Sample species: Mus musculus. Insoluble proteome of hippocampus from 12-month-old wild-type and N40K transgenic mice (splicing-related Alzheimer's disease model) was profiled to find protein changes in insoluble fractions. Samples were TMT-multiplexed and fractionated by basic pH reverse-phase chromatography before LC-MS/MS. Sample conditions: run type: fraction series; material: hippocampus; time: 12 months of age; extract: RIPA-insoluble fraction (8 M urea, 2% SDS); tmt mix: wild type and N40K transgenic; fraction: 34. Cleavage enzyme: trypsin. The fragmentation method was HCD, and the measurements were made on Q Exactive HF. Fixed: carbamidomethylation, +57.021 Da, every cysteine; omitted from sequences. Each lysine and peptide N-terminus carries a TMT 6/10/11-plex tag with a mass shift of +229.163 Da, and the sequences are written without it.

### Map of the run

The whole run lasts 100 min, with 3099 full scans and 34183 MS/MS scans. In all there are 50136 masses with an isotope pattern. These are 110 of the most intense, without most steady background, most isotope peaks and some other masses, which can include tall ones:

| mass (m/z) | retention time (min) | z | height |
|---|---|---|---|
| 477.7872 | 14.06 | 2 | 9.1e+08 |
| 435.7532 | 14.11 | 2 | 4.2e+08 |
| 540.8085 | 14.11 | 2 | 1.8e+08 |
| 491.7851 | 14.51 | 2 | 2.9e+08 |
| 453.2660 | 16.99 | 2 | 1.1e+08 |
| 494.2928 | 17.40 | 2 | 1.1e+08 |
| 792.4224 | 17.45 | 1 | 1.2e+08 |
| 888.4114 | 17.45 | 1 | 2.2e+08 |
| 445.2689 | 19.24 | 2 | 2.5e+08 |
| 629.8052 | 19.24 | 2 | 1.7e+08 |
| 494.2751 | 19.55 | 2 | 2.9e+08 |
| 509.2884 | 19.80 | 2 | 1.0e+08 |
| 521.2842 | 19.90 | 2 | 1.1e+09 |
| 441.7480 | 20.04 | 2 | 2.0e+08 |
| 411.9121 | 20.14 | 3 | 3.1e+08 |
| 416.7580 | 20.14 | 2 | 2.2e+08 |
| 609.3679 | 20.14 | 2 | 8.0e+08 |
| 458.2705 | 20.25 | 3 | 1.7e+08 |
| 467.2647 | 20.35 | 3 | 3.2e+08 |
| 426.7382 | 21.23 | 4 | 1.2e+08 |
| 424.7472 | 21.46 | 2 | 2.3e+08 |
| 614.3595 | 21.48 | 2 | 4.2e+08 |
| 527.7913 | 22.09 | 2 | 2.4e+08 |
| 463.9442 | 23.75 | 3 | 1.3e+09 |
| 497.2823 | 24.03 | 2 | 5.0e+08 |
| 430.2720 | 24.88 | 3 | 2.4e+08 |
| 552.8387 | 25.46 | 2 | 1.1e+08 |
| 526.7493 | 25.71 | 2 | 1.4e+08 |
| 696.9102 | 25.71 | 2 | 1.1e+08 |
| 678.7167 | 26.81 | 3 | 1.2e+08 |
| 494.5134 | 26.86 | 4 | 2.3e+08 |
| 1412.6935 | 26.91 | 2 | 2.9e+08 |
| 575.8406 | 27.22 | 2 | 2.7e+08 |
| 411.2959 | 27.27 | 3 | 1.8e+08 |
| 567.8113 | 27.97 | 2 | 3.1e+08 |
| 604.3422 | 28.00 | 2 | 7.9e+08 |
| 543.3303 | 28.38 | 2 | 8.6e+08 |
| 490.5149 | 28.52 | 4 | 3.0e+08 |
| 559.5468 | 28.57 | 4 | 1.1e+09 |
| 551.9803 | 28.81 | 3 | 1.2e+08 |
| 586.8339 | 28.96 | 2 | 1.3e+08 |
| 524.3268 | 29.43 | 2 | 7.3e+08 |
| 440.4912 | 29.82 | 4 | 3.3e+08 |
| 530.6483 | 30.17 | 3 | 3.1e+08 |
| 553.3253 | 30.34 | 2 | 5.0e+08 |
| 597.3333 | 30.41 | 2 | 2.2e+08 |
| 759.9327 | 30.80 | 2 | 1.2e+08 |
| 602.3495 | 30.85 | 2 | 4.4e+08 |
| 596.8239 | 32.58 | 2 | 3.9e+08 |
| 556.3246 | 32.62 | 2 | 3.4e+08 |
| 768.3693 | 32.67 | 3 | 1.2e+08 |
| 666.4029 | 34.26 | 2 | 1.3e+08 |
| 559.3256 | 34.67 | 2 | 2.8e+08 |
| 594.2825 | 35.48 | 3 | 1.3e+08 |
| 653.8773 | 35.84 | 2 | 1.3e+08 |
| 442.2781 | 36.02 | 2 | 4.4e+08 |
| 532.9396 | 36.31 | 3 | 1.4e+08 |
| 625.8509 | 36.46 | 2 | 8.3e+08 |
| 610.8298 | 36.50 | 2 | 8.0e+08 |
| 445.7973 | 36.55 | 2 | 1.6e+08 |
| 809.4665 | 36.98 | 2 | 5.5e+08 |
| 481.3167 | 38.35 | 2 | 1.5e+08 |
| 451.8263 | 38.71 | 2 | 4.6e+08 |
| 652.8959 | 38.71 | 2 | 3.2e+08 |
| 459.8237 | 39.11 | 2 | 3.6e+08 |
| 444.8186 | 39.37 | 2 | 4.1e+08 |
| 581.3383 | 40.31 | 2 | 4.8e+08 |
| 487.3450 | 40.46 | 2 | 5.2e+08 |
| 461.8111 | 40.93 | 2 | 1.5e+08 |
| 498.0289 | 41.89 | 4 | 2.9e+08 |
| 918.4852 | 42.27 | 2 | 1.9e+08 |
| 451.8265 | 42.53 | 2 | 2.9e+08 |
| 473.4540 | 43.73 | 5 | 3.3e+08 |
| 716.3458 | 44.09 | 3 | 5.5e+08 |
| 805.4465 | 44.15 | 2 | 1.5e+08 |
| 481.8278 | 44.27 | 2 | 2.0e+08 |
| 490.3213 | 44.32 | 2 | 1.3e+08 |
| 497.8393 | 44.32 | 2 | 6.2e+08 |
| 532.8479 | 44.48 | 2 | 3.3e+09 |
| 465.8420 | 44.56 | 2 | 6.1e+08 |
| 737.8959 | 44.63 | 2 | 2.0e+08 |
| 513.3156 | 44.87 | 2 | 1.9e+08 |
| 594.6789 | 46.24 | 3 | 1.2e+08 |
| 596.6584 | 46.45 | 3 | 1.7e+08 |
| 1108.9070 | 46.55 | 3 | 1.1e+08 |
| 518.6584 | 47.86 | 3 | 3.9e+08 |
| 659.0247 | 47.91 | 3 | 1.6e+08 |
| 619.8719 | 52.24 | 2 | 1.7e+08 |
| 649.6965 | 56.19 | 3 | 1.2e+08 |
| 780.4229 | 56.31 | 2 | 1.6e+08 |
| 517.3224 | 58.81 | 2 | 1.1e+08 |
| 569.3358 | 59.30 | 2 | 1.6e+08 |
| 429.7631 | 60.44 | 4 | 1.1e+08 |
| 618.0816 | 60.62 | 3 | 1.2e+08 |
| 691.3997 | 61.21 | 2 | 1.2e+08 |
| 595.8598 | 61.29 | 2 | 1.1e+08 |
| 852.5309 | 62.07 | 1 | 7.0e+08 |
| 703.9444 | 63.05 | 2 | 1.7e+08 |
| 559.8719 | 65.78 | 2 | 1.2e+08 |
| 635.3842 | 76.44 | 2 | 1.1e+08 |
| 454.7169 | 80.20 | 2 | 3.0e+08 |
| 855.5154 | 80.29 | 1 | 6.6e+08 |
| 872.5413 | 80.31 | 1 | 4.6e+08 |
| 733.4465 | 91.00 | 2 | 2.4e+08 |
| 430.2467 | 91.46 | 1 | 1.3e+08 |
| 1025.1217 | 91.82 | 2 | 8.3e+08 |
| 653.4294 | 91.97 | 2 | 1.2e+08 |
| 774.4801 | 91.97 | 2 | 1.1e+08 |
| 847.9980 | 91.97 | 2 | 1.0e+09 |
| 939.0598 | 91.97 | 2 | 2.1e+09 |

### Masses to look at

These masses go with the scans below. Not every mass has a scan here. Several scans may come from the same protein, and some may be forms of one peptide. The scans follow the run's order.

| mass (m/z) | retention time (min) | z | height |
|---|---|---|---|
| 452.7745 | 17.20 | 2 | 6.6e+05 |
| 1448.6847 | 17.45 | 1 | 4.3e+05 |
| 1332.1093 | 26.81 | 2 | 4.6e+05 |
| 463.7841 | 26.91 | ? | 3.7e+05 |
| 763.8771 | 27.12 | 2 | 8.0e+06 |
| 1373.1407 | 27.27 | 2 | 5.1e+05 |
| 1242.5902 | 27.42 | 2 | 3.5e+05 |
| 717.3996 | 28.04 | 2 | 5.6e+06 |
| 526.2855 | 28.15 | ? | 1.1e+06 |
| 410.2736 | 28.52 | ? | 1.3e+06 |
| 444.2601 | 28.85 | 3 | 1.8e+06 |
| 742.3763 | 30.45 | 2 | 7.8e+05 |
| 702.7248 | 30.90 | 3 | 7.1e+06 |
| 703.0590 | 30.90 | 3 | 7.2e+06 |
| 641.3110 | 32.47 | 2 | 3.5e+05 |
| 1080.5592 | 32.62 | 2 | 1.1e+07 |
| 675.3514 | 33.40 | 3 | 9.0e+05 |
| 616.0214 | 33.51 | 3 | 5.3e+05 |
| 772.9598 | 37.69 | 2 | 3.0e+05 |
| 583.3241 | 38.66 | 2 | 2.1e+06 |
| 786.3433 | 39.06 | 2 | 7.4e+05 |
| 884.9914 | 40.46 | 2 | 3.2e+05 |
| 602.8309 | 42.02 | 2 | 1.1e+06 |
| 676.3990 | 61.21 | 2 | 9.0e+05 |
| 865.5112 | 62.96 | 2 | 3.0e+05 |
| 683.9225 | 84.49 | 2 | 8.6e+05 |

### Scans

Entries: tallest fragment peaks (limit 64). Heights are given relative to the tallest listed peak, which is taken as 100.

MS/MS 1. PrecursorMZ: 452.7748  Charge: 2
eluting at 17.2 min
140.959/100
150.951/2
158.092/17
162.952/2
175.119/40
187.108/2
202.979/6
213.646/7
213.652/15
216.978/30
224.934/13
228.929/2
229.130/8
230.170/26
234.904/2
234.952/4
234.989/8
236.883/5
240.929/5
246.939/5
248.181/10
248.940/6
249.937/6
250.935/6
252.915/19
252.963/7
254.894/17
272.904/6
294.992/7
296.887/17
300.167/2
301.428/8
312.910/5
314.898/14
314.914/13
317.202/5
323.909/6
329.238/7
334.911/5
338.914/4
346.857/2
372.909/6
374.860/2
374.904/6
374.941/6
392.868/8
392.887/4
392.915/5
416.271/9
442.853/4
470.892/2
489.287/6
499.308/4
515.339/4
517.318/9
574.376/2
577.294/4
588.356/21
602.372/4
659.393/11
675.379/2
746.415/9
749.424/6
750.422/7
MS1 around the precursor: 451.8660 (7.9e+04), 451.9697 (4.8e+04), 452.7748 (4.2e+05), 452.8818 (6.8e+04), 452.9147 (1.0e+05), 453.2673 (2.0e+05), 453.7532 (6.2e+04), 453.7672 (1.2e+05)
Interpretation: SVTAAAR (99%)
Ion assignments: 175.119 [y1], 317.202 [b1], 416.271 [b2], 517.318 [b3], 588.356 [b4], 659.393 [b5], 158.092 [y1-NH3], 229.130 [y2-NH3], 300.167 [y3-NH3], 499.308 [b3-H2O], 230.170 [whole tag]

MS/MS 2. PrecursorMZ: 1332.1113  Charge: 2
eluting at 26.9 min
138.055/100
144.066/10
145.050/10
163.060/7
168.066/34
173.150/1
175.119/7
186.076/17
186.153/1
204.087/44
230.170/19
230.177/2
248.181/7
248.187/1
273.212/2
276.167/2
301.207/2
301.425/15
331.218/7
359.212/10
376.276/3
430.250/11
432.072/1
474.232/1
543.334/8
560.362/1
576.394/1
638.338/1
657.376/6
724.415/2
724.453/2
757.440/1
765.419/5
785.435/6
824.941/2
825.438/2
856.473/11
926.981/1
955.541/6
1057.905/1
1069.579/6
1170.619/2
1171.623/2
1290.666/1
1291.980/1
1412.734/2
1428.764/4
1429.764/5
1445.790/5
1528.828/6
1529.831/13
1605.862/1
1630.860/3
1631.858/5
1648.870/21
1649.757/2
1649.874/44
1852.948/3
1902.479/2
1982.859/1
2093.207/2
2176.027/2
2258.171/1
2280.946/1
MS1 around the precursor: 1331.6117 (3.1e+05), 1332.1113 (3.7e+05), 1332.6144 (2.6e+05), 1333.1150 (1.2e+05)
Interpretation: EALNQAVN[Glycan:HexNAc2Hex5]TTR picked at isotope +1 (90%)
Ion assignments: 175.119 [y1], 276.167 [y2], 359.212 [b1], 430.250 [b2], 543.334 [b3], 657.376 [b4], 785.435 [b5], 856.473 [b6], 955.541 [b7], 1069.579 [b8], 474.232 [y4-NH3], 331.218 [a1], 757.440 [a5], 138.055 [HexNAc fragment oxonium], 144.066 [HexNAc fragment oxonium], 168.066 [HexNAc-2H2O oxonium], 186.076 [HexNAc-H2O oxonium], 204.087 [HexNAc oxonium], 824.941 [Y1^2], 1445.790 [Y0], 1648.870 [Y1], 230.170 [whole tag], 825.438 [Y1^2 iso1], 1649.874 [Y1 iso1]

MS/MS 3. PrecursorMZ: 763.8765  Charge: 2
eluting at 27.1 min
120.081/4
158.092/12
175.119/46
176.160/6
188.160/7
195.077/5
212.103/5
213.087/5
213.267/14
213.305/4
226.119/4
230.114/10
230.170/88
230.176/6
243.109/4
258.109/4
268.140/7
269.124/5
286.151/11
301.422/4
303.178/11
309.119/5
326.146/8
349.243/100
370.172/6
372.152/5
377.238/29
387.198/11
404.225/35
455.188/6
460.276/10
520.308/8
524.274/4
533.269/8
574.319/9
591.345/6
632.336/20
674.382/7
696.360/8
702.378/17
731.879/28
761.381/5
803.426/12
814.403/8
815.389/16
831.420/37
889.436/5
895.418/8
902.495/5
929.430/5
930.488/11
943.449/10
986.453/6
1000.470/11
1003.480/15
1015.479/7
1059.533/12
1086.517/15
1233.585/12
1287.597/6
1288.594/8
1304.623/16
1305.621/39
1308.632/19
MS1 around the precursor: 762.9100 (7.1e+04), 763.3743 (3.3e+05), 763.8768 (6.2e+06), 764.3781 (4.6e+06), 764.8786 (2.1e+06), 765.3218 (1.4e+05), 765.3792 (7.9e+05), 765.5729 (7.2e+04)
Interpretation: FM[Oxidation]NQEVETQR (99%)
Ion assignments: 175.119 [y1], 303.178 [y2], 404.225 [y3], 533.269 [y4], 632.336 [y5], 761.381 [y6], 889.436 [y7], 1003.480 [y8], 377.238 [b1], 524.274 [b2], 895.418 [b5], 158.092 [y1-NH3], 286.151 [y2-NH3], 387.198 [y3-NH3], 986.453 [y8-NH3], 1086.517 [y9-CH4SO], 460.276 [b2-CH4SO], 574.319 [b3-CH4SO], 702.378 [b4-CH4SO], 831.420 [b5-CH4SO], 930.488 [b6-CH4SO], 1059.533 [b7-CH4SO], 349.243 [a1], 731.879 [precursor-CH4SO^2], 372.152 [int. NQE], 120.081 [imm. F], 230.170 [whole tag]

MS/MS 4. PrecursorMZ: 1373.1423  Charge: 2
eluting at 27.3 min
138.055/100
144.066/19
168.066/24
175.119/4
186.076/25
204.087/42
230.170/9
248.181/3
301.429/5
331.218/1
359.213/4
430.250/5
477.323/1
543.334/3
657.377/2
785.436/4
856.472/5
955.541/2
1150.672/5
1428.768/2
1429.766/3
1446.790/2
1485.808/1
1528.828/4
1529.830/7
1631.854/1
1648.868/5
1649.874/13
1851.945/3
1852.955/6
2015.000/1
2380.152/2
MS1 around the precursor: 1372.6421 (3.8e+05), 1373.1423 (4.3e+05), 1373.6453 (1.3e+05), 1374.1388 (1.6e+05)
Interpretation: EALNQAVN[Glycan:HexNAc4Hex3]TTR picked at isotope +1 (90%)
Ion assignments: 175.119 [y1], 359.213 [b1], 430.250 [b2], 543.334 [b3], 657.377 [b4], 785.436 [b5], 856.472 [b6], 955.541 [b7], 331.218 [a1], 138.055 [HexNAc fragment oxonium], 144.066 [HexNAc fragment oxonium], 168.066 [HexNAc-2H2O oxonium], 186.076 [HexNAc-H2O oxonium], 204.087 [HexNAc oxonium], 1648.868 [Y1], 1851.945 [Y2], 230.170 [whole tag], 1649.874 [Y1 iso1], 1852.955 [Y2 iso1]

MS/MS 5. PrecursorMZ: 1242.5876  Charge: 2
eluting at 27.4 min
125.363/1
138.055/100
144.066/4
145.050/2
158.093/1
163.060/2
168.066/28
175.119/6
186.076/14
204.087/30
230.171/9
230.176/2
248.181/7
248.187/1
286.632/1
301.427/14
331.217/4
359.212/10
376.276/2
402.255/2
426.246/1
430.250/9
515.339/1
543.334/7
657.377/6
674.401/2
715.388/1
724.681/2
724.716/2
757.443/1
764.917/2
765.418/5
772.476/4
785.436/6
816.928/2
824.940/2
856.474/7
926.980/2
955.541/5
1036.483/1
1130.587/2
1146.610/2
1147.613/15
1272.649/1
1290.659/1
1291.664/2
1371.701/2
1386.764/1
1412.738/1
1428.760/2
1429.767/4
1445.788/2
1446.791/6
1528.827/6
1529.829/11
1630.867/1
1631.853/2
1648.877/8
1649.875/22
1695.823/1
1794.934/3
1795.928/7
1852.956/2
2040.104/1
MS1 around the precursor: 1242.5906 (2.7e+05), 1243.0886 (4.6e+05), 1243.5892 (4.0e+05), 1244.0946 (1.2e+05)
Interpretation: EALNQAVN[Glycan:HexNAc2Hex3Fuc1]TTR (90%)
Ion assignments: 175.119 [y1], 359.212 [b1], 430.250 [b2], 543.334 [b3], 657.377 [b4], 785.436 [b5], 856.474 [b6], 955.541 [b7], 158.093 [y1-NH3], 331.217 [a1], 402.255 [a2], 515.339 [a3], 757.443 [a5], 138.055 [HexNAc fragment oxonium], 144.066 [HexNAc fragment oxonium], 168.066 [HexNAc-2H2O oxonium], 186.076 [HexNAc-H2O oxonium], 204.087 [HexNAc oxonium], 824.940 [Y1^2], 1445.788 [Y0], 1648.877 [Y1], 1794.934 [Y1+Fuc], 230.171 [whole tag], 1795.928 [Y1+Fuc iso1]

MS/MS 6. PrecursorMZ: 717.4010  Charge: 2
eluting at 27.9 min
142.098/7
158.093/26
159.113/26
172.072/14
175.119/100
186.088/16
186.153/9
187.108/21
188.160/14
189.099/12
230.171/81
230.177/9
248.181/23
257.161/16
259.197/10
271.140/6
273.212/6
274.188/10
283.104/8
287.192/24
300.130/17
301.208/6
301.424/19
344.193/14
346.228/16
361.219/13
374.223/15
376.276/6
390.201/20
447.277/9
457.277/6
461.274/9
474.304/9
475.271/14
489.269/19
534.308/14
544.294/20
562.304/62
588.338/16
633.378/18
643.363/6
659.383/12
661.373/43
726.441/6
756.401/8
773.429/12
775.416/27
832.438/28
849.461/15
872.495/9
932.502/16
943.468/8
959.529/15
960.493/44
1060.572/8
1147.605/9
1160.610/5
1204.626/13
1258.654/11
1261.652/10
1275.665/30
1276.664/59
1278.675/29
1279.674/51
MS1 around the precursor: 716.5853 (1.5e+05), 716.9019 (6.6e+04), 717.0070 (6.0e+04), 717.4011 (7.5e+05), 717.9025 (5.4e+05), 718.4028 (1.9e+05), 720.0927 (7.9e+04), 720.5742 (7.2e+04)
Interpretation: GSTSVNGQISVR (99%)
Ion assignments: 175.119 [y1], 274.188 [y2], 361.219 [y3], 474.304 [y4], 659.383 [y6], 773.429 [y7], 872.495 [y8], 959.529 [y9], 1060.572 [y10], 1147.605 [y11], 287.192 [b1], 374.223 [b2], 475.271 [b3], 562.304 [b4], 661.373 [b5], 775.416 [b6], 832.438 [b7], 960.493 [b8], 1160.610 [b10], 158.093 [y1-NH3], 257.161 [y2-NH3], 344.193 [y3-NH3], 457.277 [y4-NH3], 756.401 [y7-NH3], 544.294 [b4-H2O], 643.363 [b5-H2O], 943.468 [b8-NH3], 259.197 [a1], 346.228 [a2], 447.277 [a3], 534.308 [a4], 633.378 [a5], 932.502 [a8], 159.113 [int. SV-CO], 172.072 [int. NG], 186.088 [int. GQ], 187.108 [int. SV], 271.140 [int. VNG], 300.130 [int. NGQ], 230.171 [whole tag]

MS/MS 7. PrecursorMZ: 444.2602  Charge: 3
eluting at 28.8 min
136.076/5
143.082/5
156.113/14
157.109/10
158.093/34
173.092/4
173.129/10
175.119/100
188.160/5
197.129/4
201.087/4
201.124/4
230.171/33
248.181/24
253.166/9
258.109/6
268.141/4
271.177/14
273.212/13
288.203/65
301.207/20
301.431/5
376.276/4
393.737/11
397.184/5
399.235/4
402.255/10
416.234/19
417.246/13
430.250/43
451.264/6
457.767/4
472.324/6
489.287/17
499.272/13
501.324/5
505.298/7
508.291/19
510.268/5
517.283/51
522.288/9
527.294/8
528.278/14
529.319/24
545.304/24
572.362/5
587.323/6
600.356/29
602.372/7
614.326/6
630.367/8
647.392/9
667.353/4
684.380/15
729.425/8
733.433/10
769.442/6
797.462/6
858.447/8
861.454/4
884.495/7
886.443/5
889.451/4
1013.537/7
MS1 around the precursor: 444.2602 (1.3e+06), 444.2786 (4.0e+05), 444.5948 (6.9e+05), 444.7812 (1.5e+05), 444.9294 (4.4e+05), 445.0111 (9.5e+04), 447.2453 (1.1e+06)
Interpretation: AESLRQELR (99%)
Ion assignments: 175.119 [y1], 288.203 [y2], 417.246 [y3], 545.304 [y4], 451.264 [y7^2], 301.207 [b1], 430.250 [b2], 517.283 [b3], 630.367 [b4], 393.737 [b5^2], 457.767 [b6^2], 522.288 [b7^2], 157.109 [y1-H2O], 158.093 [y1-NH3], 271.177 [y2-NH3], 399.235 [y3-H2O], 527.294 [y4-H2O], 528.278 [y4-NH3], 684.380 [y5-NH3], 797.462 [y6-NH3], 884.495 [y7-NH3], 1013.537 [y8-NH3], 499.272 [b3-H2O], 769.442 [b5-NH3], 273.212 [a1], 402.255 [a2], 489.287 [a3], 602.372 [a4], 173.129 [int. SL-CO], 201.124 [int. SL], 258.109 [int. QE], 230.171 [whole tag]

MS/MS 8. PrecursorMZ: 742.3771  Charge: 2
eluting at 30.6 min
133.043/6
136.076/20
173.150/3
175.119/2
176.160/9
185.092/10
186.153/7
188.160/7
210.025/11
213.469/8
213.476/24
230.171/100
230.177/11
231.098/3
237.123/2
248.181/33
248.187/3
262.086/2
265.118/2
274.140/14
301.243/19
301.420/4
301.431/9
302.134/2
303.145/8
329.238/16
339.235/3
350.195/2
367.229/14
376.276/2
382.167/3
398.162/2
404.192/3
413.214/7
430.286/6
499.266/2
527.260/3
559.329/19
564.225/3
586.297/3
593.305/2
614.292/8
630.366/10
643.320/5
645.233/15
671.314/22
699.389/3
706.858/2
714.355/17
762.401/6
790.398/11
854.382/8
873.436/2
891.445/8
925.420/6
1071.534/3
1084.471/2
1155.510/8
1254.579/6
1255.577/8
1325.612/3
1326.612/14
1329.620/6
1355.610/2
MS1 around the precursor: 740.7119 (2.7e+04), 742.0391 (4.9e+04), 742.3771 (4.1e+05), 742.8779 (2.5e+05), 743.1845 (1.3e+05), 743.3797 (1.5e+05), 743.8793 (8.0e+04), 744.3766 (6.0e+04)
Interpretation: VTEACTYRPSA (99%)
Ion assignments: 274.140 [y3], 593.305 [y5], 854.382 [y7], 925.420 [y8], 1155.510 [y10], 329.238 [b1], 430.286 [b2], 559.329 [b3], 630.366 [b4], 790.398 [b5], 891.445 [b6], 413.214 [y4-NH3], 873.436 [b6-H2O], 301.243 [a1], 762.401 [a5], 302.134 [int. TEA], 133.043 [imm. C(cam)], 136.076 [imm. Y], 230.171 [whole tag]

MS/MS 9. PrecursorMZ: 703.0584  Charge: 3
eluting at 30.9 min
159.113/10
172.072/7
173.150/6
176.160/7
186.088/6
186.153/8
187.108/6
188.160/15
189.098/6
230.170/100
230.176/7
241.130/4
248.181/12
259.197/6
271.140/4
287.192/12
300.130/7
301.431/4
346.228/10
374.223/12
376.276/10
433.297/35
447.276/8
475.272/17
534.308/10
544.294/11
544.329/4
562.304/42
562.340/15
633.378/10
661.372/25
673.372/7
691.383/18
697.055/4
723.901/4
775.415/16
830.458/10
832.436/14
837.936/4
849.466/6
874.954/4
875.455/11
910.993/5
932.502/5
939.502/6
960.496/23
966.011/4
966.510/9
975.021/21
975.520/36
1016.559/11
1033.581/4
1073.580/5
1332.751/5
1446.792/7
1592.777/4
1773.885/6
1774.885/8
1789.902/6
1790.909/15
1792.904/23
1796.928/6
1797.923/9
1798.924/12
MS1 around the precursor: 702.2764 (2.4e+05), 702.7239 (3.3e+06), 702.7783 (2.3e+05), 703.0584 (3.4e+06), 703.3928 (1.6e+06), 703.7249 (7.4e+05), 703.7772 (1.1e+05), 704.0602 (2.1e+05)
Interpretation: GSTSVNGQISVREEGK picked at isotope +1 (99%)
Ion assignments: 376.276 [y1], 433.297 [y2], 562.340 [y3], 691.383 [y4], 1033.581 [y7], 287.192 [b1], 374.223 [b2], 475.272 [b3], 562.304 [b4], 661.372 [b5], 775.415 [b6], 832.436 [b7], 960.496 [b8], 1073.580 [b9], 544.329 [y3-H2O], 673.372 [y4-H2O], 830.458 [y5-NH3], 1016.559 [y7-NH3], 544.294 [b4-H2O], 259.197 [a1], 346.228 [a2], 447.276 [a3], 534.308 [a4], 633.378 [a5], 932.502 [a8], 697.055 [precursor-NH3^3], 159.113 [int. SV-CO], 172.072 [int. NG], 186.088 [int. GQ], 187.108 [int. SV], 271.140 [int. VNG], 300.130 [int. NGQ], 230.170 [whole tag]

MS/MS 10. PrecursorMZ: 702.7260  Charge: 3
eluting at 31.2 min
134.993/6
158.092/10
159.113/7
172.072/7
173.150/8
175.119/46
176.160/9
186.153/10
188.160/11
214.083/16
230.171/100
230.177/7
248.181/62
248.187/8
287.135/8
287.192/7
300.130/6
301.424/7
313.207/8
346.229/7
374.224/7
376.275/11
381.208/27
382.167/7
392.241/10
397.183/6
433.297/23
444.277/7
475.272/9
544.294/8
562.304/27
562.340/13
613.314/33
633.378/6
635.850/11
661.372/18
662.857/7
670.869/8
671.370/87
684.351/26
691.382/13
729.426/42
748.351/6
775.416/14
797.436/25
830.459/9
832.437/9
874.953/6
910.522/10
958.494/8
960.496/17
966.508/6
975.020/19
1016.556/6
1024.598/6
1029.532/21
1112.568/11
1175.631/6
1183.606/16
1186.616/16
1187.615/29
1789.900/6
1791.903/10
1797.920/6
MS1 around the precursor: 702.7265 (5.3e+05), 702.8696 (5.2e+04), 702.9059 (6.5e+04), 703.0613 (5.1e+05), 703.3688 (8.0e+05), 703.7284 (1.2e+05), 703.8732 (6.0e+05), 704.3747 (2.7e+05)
Relative to scan 6, the neutral mass is about 672.37 Da heavier. Recurring here: scan 6's b1, b2, b3, b4, b5, b6, b7 and b8.
Interpretation: GSTSVNGQISVREEGK (99%)
Ion assignments: 376.275 [y1], 433.297 [y2], 562.340 [y3], 691.382 [y4], 287.192 [b1], 374.224 [b2], 475.272 [b3], 562.304 [b4], 661.372 [b5], 775.416 [b6], 832.437 [b7], 960.496 [b8], 830.459 [y5-NH3], 1016.556 [y7-NH3], 544.294 [b4-H2O], 346.229 [a2], 633.378 [a5], 230.171 [whole tag]
Further peaks fit a co-eluting peptide: M[Oxidation]ANDAILQER (2+, m/z 703.37): 175.119 [y1], 729.426 [y6], 748.351 [b5], 958.494 [y8], 1029.532 [y9]

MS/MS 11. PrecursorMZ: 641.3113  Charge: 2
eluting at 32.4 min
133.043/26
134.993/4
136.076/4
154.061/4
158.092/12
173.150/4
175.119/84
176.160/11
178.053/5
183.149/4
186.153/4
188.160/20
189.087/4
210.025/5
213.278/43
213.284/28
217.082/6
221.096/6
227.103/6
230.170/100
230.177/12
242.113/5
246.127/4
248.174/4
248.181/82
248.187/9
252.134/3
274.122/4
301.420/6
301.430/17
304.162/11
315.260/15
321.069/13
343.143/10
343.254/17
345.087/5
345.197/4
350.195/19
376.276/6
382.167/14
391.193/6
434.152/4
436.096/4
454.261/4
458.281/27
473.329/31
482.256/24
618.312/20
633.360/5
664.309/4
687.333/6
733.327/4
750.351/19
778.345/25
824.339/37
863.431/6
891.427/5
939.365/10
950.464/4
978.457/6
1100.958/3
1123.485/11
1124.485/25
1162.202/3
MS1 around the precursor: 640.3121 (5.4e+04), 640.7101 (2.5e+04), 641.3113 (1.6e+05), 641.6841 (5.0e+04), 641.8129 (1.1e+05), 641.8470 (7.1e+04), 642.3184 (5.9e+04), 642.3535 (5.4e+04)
Interpretation: LDCCLSER (99%)
Ion assignments: 175.119 [y1], 304.162 [y2], 391.193 [y3], 664.309 [y5], 824.339 [y6], 939.365 [y7], 343.254 [b1], 458.281 [b2], 618.312 [b3], 778.345 [b4], 891.427 [b5], 978.457 [b6], 158.092 [y1-NH3], 315.260 [a1], 750.351 [a4], 863.431 [a5], 950.464 [a6], 434.152 [int. CCL], 436.096 [int. DCC], 133.043 [imm. C(cam)], 230.170 [whole tag]

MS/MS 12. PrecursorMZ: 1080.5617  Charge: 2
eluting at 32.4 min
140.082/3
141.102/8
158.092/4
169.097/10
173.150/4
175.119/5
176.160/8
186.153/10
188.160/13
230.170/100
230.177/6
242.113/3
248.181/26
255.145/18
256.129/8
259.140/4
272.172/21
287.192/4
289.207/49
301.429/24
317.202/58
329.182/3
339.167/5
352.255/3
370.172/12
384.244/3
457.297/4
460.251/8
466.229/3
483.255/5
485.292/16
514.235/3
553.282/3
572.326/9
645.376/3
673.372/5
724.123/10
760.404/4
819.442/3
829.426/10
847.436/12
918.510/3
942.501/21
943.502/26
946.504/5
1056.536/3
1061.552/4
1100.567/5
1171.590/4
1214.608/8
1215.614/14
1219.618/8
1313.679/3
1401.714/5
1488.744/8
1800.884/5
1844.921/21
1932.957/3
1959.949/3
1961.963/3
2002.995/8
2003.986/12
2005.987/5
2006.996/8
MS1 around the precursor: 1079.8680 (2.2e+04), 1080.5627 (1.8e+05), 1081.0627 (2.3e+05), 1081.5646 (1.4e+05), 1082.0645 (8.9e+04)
Interpretation: SPASTSSVNGTPGSQLSTPR (99%)
Ion assignments: 175.119 [y1], 272.172 [y2], 460.251 [y4], 942.501 [y9], 1100.567 [y11], 1214.608 [y12], 1313.679 [y13], 317.202 [b1], 485.292 [b3], 572.326 [b4], 673.372 [b5], 760.404 [b6], 847.436 [b7], 946.504 [b8], 158.092 [y1-NH3], 255.145 [y2-NH3], 829.426 [b7-H2O], 289.207 [a1], 457.297 [a3], 645.376 [a5], 819.442 [a7], 918.510 [a8], 242.113 [int. PGS], 256.129 [int. PAS], 329.182 [int. SQL], 370.172 [int. NGTP], 483.255 [int. PGSQL], 230.170 [whole tag]

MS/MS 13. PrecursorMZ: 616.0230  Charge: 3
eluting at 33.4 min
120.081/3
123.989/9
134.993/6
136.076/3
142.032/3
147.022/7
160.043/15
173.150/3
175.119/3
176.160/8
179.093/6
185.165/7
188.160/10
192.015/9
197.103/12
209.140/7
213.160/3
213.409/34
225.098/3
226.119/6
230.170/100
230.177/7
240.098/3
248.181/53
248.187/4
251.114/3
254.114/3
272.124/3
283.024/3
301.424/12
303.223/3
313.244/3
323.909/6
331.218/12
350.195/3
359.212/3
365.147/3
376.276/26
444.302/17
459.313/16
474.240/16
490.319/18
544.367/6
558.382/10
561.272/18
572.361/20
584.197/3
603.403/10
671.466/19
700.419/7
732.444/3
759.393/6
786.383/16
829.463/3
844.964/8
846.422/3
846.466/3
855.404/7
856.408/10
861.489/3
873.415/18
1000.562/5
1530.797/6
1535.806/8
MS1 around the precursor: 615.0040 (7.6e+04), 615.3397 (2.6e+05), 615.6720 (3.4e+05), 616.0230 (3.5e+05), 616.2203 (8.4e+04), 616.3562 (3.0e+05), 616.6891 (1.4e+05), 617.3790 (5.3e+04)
Interpretation: TLQQEREELNK (99%)
Ion assignments: 376.276 [y1], 490.319 [y2], 603.403 [y3], 732.444 [y4], 861.489 [y5], 331.218 [b1], 444.302 [b2], 572.361 [b3], 700.419 [b4], 829.463 [b5], 1000.562 [y6-NH3], 303.223 [a1], 544.367 [a3], 230.170 [whole tag]

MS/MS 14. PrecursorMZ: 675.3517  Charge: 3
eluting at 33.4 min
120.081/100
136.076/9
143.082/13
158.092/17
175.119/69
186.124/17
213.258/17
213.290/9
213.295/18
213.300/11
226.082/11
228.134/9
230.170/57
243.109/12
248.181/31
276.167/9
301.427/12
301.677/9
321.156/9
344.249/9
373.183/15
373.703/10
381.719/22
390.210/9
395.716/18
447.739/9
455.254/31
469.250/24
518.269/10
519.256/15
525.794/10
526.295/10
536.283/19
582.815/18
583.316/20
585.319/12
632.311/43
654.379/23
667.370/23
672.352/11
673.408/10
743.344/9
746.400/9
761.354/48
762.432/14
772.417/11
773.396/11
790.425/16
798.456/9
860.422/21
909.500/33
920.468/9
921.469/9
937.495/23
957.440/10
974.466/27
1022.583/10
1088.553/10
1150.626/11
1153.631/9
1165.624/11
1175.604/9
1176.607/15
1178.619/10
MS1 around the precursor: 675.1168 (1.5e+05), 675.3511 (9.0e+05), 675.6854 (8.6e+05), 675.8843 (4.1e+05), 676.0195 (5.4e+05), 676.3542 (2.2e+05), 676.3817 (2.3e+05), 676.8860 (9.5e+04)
Interpretation: RSESTFLNVENQNTR (99%)
Ion assignments: 175.119 [y1], 276.167 [y2], 390.210 [y3], 518.269 [y4], 632.311 [y5], 761.354 [y6], 860.422 [y7], 974.466 [y8], 301.677 [b3^2], 790.425 [b5], 395.716 [b5^2], 937.495 [b6], 469.250 [b6^2], 525.794 [b7^2], 582.815 [b8^2], 158.092 [y1-NH3], 373.183 [y3-NH3], 743.344 [y6-H2O], 957.440 [y8-NH3], 585.319 [b3-NH3], 672.352 [b4-NH3], 772.417 [b5-H2O], 773.396 [b5-NH3], 920.468 [b6-NH3], 762.432 [a5], 909.500 [a6], 228.134 [int. LN], 243.109 [int. NQ], 120.081 [imm. F], 230.170 [whole tag], 526.295 [b7^2 iso1], 583.316 [b8^2 iso1], 921.469 [b6-NH3 iso1]

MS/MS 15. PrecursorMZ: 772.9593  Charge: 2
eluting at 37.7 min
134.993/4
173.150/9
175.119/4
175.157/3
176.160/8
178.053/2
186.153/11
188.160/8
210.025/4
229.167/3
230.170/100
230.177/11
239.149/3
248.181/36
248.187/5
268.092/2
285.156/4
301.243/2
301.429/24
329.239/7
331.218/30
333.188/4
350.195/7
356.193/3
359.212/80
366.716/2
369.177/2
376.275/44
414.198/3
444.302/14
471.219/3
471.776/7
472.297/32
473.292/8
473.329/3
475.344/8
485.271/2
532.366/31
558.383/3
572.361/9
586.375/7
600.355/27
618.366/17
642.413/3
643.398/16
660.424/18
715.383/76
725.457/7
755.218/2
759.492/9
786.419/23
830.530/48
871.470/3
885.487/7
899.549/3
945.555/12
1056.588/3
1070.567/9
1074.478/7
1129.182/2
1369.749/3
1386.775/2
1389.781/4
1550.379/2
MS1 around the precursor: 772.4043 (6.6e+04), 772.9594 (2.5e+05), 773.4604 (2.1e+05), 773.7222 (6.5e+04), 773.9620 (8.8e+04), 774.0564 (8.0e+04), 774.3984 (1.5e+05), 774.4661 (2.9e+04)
Interpretation: EIQN[Deamidated]AVQGVK (99%)
Ion assignments: 376.275 [y1], 475.344 [y2], 532.366 [y3], 660.424 [y4], 759.492 [y5], 830.530 [y6], 945.555 [y7], 359.212 [b1], 472.297 [b2], 600.355 [b3], 715.383 [b4], 786.419 [b5], 885.487 [b6], 1070.567 [b8], 642.413 [y4-H2O], 643.398 [y4-NH3], 1056.588 [y8-NH3], 331.218 [a1], 444.302 [a2], 572.361 [a3], 285.156 [int. VQG], 356.193 [int. AVQG], 414.198 [int. QN[Deamidated]AV], 230.170 [whole tag]

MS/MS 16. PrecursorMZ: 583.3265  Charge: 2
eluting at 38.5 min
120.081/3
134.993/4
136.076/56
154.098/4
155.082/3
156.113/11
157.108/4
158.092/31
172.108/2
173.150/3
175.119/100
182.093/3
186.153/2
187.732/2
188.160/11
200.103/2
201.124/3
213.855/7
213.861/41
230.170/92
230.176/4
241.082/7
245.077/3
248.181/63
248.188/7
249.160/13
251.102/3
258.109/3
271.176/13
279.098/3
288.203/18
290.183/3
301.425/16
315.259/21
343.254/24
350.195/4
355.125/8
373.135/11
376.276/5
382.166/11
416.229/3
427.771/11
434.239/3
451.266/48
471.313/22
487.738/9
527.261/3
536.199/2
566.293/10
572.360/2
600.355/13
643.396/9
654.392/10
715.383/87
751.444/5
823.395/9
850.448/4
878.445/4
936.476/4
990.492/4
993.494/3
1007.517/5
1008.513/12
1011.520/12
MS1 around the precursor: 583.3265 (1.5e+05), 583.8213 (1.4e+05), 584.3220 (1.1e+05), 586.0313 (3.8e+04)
Interpretation: IQEDYLR (99%)
Ion assignments: 175.119 [y1], 288.203 [y2], 451.266 [y3], 566.293 [y4], 823.395 [y6], 343.254 [b1], 471.313 [b2], 600.355 [b3], 715.383 [b4], 878.445 [b5], 157.108 [y1-H2O], 158.092 [y1-NH3], 271.176 [y2-NH3], 434.239 [y3-NH3], 315.259 [a1], 572.360 [a3], 850.448 [a5], 245.077 [int. ED], 251.102 [int. DY-CO], 258.109 [int. QE], 279.098 [int. DY], 355.125 [int. QED-H2O], 373.135 [int. QED], 536.199 [int. QEDY], 136.076 [imm. Y], 230.170 [whole tag]

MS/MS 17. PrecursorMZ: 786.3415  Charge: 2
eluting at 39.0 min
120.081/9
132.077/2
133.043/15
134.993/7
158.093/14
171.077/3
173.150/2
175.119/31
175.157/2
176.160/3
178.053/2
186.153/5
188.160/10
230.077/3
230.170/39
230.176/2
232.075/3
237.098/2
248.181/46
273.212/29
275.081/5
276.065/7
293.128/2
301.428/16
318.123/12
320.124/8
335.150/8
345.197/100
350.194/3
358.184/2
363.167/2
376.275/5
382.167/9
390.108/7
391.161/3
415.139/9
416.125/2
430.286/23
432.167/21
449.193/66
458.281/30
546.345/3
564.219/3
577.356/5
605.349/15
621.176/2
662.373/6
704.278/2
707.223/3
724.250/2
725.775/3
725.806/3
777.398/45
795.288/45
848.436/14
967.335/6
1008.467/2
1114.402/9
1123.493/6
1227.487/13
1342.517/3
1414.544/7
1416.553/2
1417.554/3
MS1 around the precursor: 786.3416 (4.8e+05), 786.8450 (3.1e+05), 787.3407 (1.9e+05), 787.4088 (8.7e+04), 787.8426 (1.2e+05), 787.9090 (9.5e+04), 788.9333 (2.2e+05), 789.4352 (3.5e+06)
Interpretation: DIFGDACDNCR (99%)
Ion assignments: 175.119 [y1], 335.150 [y2], 449.193 [y3], 564.219 [y4], 724.250 [y5], 795.288 [y6], 967.335 [y8], 1114.402 [y9], 1227.487 [y10], 345.197 [b1], 458.281 [b2], 605.349 [b3], 662.373 [b4], 777.398 [b5], 848.436 [b6], 1008.467 [b7], 1123.493 [b8], 158.093 [y1-NH3], 318.123 [y2-NH3], 432.167 [y3-NH3], 707.223 [y5-NH3], 430.286 [a2], 577.356 [a3], 230.077 [int. DN], 232.075 [int. AC], 275.081 [int. NC], 276.065 [int. CD], 320.124 [int. FGD], 390.108 [int. CDN], 391.161 [int. FGDA], 120.081 [imm. F], 133.043 [imm. C(cam)], 230.170 [whole tag]

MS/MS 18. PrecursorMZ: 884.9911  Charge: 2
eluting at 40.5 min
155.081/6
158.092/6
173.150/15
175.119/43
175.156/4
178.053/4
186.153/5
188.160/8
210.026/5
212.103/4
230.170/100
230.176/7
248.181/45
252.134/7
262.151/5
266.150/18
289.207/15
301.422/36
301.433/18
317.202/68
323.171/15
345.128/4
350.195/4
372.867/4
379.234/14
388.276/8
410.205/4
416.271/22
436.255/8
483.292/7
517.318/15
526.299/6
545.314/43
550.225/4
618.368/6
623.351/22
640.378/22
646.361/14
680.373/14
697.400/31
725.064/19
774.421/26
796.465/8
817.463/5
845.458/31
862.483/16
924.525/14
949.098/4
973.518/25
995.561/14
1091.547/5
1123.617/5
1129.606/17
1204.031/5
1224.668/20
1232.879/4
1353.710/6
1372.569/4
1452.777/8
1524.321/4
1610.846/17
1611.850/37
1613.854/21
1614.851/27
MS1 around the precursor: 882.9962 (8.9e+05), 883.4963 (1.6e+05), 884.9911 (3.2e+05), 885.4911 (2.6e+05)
Interpretation: SVETQAQVGPPALSR (99%)
Ion assignments: 175.119 [y1], 262.151 [y2], 640.378 [y6], 697.400 [y7], 796.465 [y8], 924.525 [y9], 995.561 [y10], 1123.617 [y11], 1224.668 [y12], 1353.710 [y13], 1452.777 [y14], 317.202 [b1], 416.271 [b2], 545.314 [b3], 646.361 [b4], 774.421 [b5], 845.458 [b6], 973.518 [b7], 1129.606 [b9], 158.092 [y1-NH3], 526.299 [y5-NH3], 623.351 [y6-NH3], 680.373 [y7-NH3], 289.207 [a1], 388.276 [a2], 517.318 [a3], 618.368 [a4], 817.463 [a6], 155.081 [int. GP], 252.134 [int. GPP], 266.150 [int. PPA], 323.171 [int. GPPA], 379.234 [int. PPAL], 230.170 [whole tag]

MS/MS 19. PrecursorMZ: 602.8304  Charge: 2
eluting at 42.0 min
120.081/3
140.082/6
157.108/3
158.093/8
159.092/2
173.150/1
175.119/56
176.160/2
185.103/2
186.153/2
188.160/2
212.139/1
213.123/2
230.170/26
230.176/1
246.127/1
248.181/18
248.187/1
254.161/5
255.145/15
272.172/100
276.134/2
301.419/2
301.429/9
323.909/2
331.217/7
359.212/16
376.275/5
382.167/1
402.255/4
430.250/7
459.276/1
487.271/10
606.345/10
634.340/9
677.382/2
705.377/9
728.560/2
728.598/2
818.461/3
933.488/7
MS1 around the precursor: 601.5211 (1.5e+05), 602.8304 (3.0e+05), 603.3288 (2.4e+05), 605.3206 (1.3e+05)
Interpretation: EAGFALDPR (99%)
Ion assignments: 175.119 [y1], 272.172 [y2], 359.212 [b1], 430.250 [b2], 487.271 [b3], 634.340 [b4], 705.377 [b5], 818.461 [b6], 933.488 [b7], 157.108 [y1-H2O], 158.093 [y1-NH3], 254.161 [y2-H2O], 255.145 [y2-NH3], 331.217 [a1], 402.255 [a2], 459.276 [a3], 606.345 [a4], 677.382 [a5], 276.134 [int. AGF], 120.081 [imm. F], 230.170 [whole tag]

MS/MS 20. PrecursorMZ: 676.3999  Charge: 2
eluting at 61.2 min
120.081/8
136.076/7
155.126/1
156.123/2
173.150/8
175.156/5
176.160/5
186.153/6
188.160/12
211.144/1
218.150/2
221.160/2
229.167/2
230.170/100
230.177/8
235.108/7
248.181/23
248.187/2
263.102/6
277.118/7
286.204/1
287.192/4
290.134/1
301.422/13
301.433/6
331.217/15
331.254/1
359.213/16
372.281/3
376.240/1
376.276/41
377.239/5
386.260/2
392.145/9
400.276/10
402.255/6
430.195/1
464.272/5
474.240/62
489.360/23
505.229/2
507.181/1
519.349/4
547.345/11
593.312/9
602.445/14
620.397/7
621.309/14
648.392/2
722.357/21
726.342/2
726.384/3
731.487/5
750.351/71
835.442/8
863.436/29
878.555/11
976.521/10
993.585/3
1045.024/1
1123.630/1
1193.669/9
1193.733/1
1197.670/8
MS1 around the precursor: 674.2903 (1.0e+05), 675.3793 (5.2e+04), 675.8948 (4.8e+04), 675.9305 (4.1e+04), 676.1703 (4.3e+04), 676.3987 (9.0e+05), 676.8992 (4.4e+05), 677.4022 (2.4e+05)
Interpretation: EDFEILK (50%) / EDFEIIK (50%)
The sequence fits with Ile and with Leu.
Ion assignments (best match): 376.276 [y1], 489.360 [y2], 602.445 [y3], 731.487 [y4], 878.555 [y5], 993.585 [y6], 359.213 [b1], 474.240 [b2], 621.309 [b3], 750.351 [b4], 863.436 [b5], 976.521 [b6], 331.217 [a1], 593.312 [a3], 722.357 [a4], 835.442 [a5], 235.108 [int. DF-CO], 263.102 [int. DF], 277.118 [int. FE], 392.145 [int. DFE], 505.229 [int. DFEI], 120.081 [imm. F], 230.170 [whole tag]

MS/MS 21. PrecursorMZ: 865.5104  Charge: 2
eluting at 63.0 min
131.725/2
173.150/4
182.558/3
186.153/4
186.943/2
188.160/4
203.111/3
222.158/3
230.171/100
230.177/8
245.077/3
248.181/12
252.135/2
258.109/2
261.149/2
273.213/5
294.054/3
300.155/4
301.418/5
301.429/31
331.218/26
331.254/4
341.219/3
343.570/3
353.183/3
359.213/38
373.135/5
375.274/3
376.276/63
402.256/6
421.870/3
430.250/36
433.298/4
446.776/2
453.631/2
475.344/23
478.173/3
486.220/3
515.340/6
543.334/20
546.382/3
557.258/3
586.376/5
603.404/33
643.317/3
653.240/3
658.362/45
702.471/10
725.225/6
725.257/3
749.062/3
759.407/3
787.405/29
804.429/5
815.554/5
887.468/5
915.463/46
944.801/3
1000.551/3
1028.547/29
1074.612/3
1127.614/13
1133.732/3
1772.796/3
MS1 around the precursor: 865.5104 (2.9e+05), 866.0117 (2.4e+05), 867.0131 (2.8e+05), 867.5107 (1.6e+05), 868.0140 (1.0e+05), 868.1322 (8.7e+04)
Interpretation: EALDEQLVQVK (99%)
Ion assignments: 376.276 [y1], 475.344 [y2], 603.404 [y3], 702.471 [y4], 815.554 [y5], 359.213 [b1], 430.250 [b2], 543.334 [b3], 658.362 [b4], 787.405 [b5], 915.463 [b6], 1028.547 [b7], 1127.614 [b8], 586.376 [y3-NH3], 331.218 [a1], 402.256 [a2], 515.340 [a3], 759.407 [a5], 887.468 [a6], 1000.551 [a7], 245.077 [int. DE], 258.109 [int. EQ], 300.155 [int. ALD], 341.219 [int. QLV], 373.135 [int. DEQ], 486.220 [int. LDEQ], 230.171 [whole tag]

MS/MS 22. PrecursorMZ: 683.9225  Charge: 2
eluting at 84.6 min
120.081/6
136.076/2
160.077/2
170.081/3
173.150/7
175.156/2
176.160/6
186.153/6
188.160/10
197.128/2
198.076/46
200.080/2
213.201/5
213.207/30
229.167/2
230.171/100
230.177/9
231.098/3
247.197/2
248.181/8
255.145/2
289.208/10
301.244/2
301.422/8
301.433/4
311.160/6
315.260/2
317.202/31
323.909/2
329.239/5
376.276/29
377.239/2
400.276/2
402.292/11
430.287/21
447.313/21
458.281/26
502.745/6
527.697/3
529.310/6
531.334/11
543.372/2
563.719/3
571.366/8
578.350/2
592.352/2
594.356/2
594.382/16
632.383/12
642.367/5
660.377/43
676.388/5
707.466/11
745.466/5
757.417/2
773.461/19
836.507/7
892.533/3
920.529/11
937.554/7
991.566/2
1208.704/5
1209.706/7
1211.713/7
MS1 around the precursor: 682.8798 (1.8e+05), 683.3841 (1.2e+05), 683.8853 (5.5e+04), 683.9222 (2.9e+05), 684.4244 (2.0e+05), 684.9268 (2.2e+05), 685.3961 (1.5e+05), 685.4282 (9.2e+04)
Interpretation: SLTELFAK (99%)
Ion assignments: 376.276 [y1], 447.313 [y2], 594.382 [y3], 707.466 [y4], 836.507 [y5], 937.554 [y6], 317.202 [b1], 430.287 [b2], 531.334 [b3], 660.377 [b4], 773.461 [b5], 920.529 [b6], 991.566 [b7], 642.367 [b4-H2O], 289.208 [a1], 402.292 [a2], 632.383 [a4], 745.466 [a5], 892.533 [a6], 231.098 [int. TE], 120.081 [imm. F], 230.171 [whole tag]

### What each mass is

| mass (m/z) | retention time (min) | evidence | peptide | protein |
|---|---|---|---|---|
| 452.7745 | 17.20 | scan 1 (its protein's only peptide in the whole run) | SVTAAAR | Akap11 (rests on one peptide) |
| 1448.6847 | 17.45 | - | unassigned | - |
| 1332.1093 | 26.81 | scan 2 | EALNQAVN[Glycan:HexNAc2Hex5]TTR picked at isotope +1 | Lama5 |
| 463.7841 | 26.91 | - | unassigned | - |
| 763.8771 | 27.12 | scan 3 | FM[Oxidation]NQEVETQR | Lama5 |
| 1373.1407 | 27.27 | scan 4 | EALNQAVN[Glycan:HexNAc4Hex3]TTR picked at isotope +1 | Lama5 |
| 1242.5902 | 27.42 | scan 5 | EALNQAVN[Glycan:HexNAc2Hex3Fuc1]TTR | Lama5 |
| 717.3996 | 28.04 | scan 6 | GSTSVNGQISVR | Lama5 |
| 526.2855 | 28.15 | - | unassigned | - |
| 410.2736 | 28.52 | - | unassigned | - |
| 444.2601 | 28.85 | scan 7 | AESLRQELR | Cdc42bpa |
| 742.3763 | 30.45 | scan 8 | VTEACTYRPSA | Lama5 |
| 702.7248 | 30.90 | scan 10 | GSTSVNGQISVREEGK | Lama5 |
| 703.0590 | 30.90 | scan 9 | GSTSVNGQISVREEGK picked at isotope +1 | Lama5 |
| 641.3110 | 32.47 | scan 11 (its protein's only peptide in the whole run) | LDCCLSER | Wdr83 (rests on one peptide) |
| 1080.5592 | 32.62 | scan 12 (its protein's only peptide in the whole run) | SPASTSSVNGTPGSQLSTPR | Dclk1 (rests on one peptide) |
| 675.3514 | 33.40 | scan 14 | RSESTFLNVENQNTR | Pcdh19 |
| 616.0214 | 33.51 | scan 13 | TLQQEREELNK | Cdc42bpa |
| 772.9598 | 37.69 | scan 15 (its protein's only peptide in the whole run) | EIQN[Deamidated]AVQGVK | Clu (rests on one peptide) |
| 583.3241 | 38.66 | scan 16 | IQEDYLR | Trnt1 (or a close relative) |
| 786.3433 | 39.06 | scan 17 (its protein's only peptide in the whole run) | DIFGDACDNCR | Thbs4 (rests on one peptide) |
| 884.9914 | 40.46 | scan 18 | SVETQAQVGPPALSR | Cog1 |
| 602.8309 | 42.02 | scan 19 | EAGFALDPR | Pcdh19 |
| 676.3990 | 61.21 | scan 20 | EDFEILK (I or L uncertain) | Cdc42bpa (or a close relative) |
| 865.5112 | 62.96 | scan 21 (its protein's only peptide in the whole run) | EALDEQLVQVK | Jakmip1 (rests on one peptide) |
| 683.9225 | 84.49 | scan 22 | SLTELFAK | Trnt1 |

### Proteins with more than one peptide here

- Scans 2, 3, 4, 5, 6, 8, 9 and 10: 5 peptides of Laminin subunit alpha-5 (Lama5, Q61001). These scans cover residues 943-958, 1032-1042, 2388-2398 and 3189-3198 of its 3718 residues.
- Scans 7, 13 and 20: 3 peptides of Serine/threonine-protein kinase MRCK alpha (Cdc42bpa, Q3UU96). These scans cover residues 75-81, 539-549 and 614-622 of its 1719 residues. 1 of the peptides could also come from a close relative.
- Scans 14 and 19: 2 peptides of Protocadherin-19 (Pcdh19, Q80TF3). These scans cover residues 48-56 and 827-841 of its 1145 residues.
- Scans 16 and 22: 2 peptides of CCA tRNA nucleotidyltransferase 1, mitochondrial (Trnt1, Q8K1J6). These scans cover residues 47-54 and 191-197 of its 434 residues. 1 of the peptides could also come from a close relative.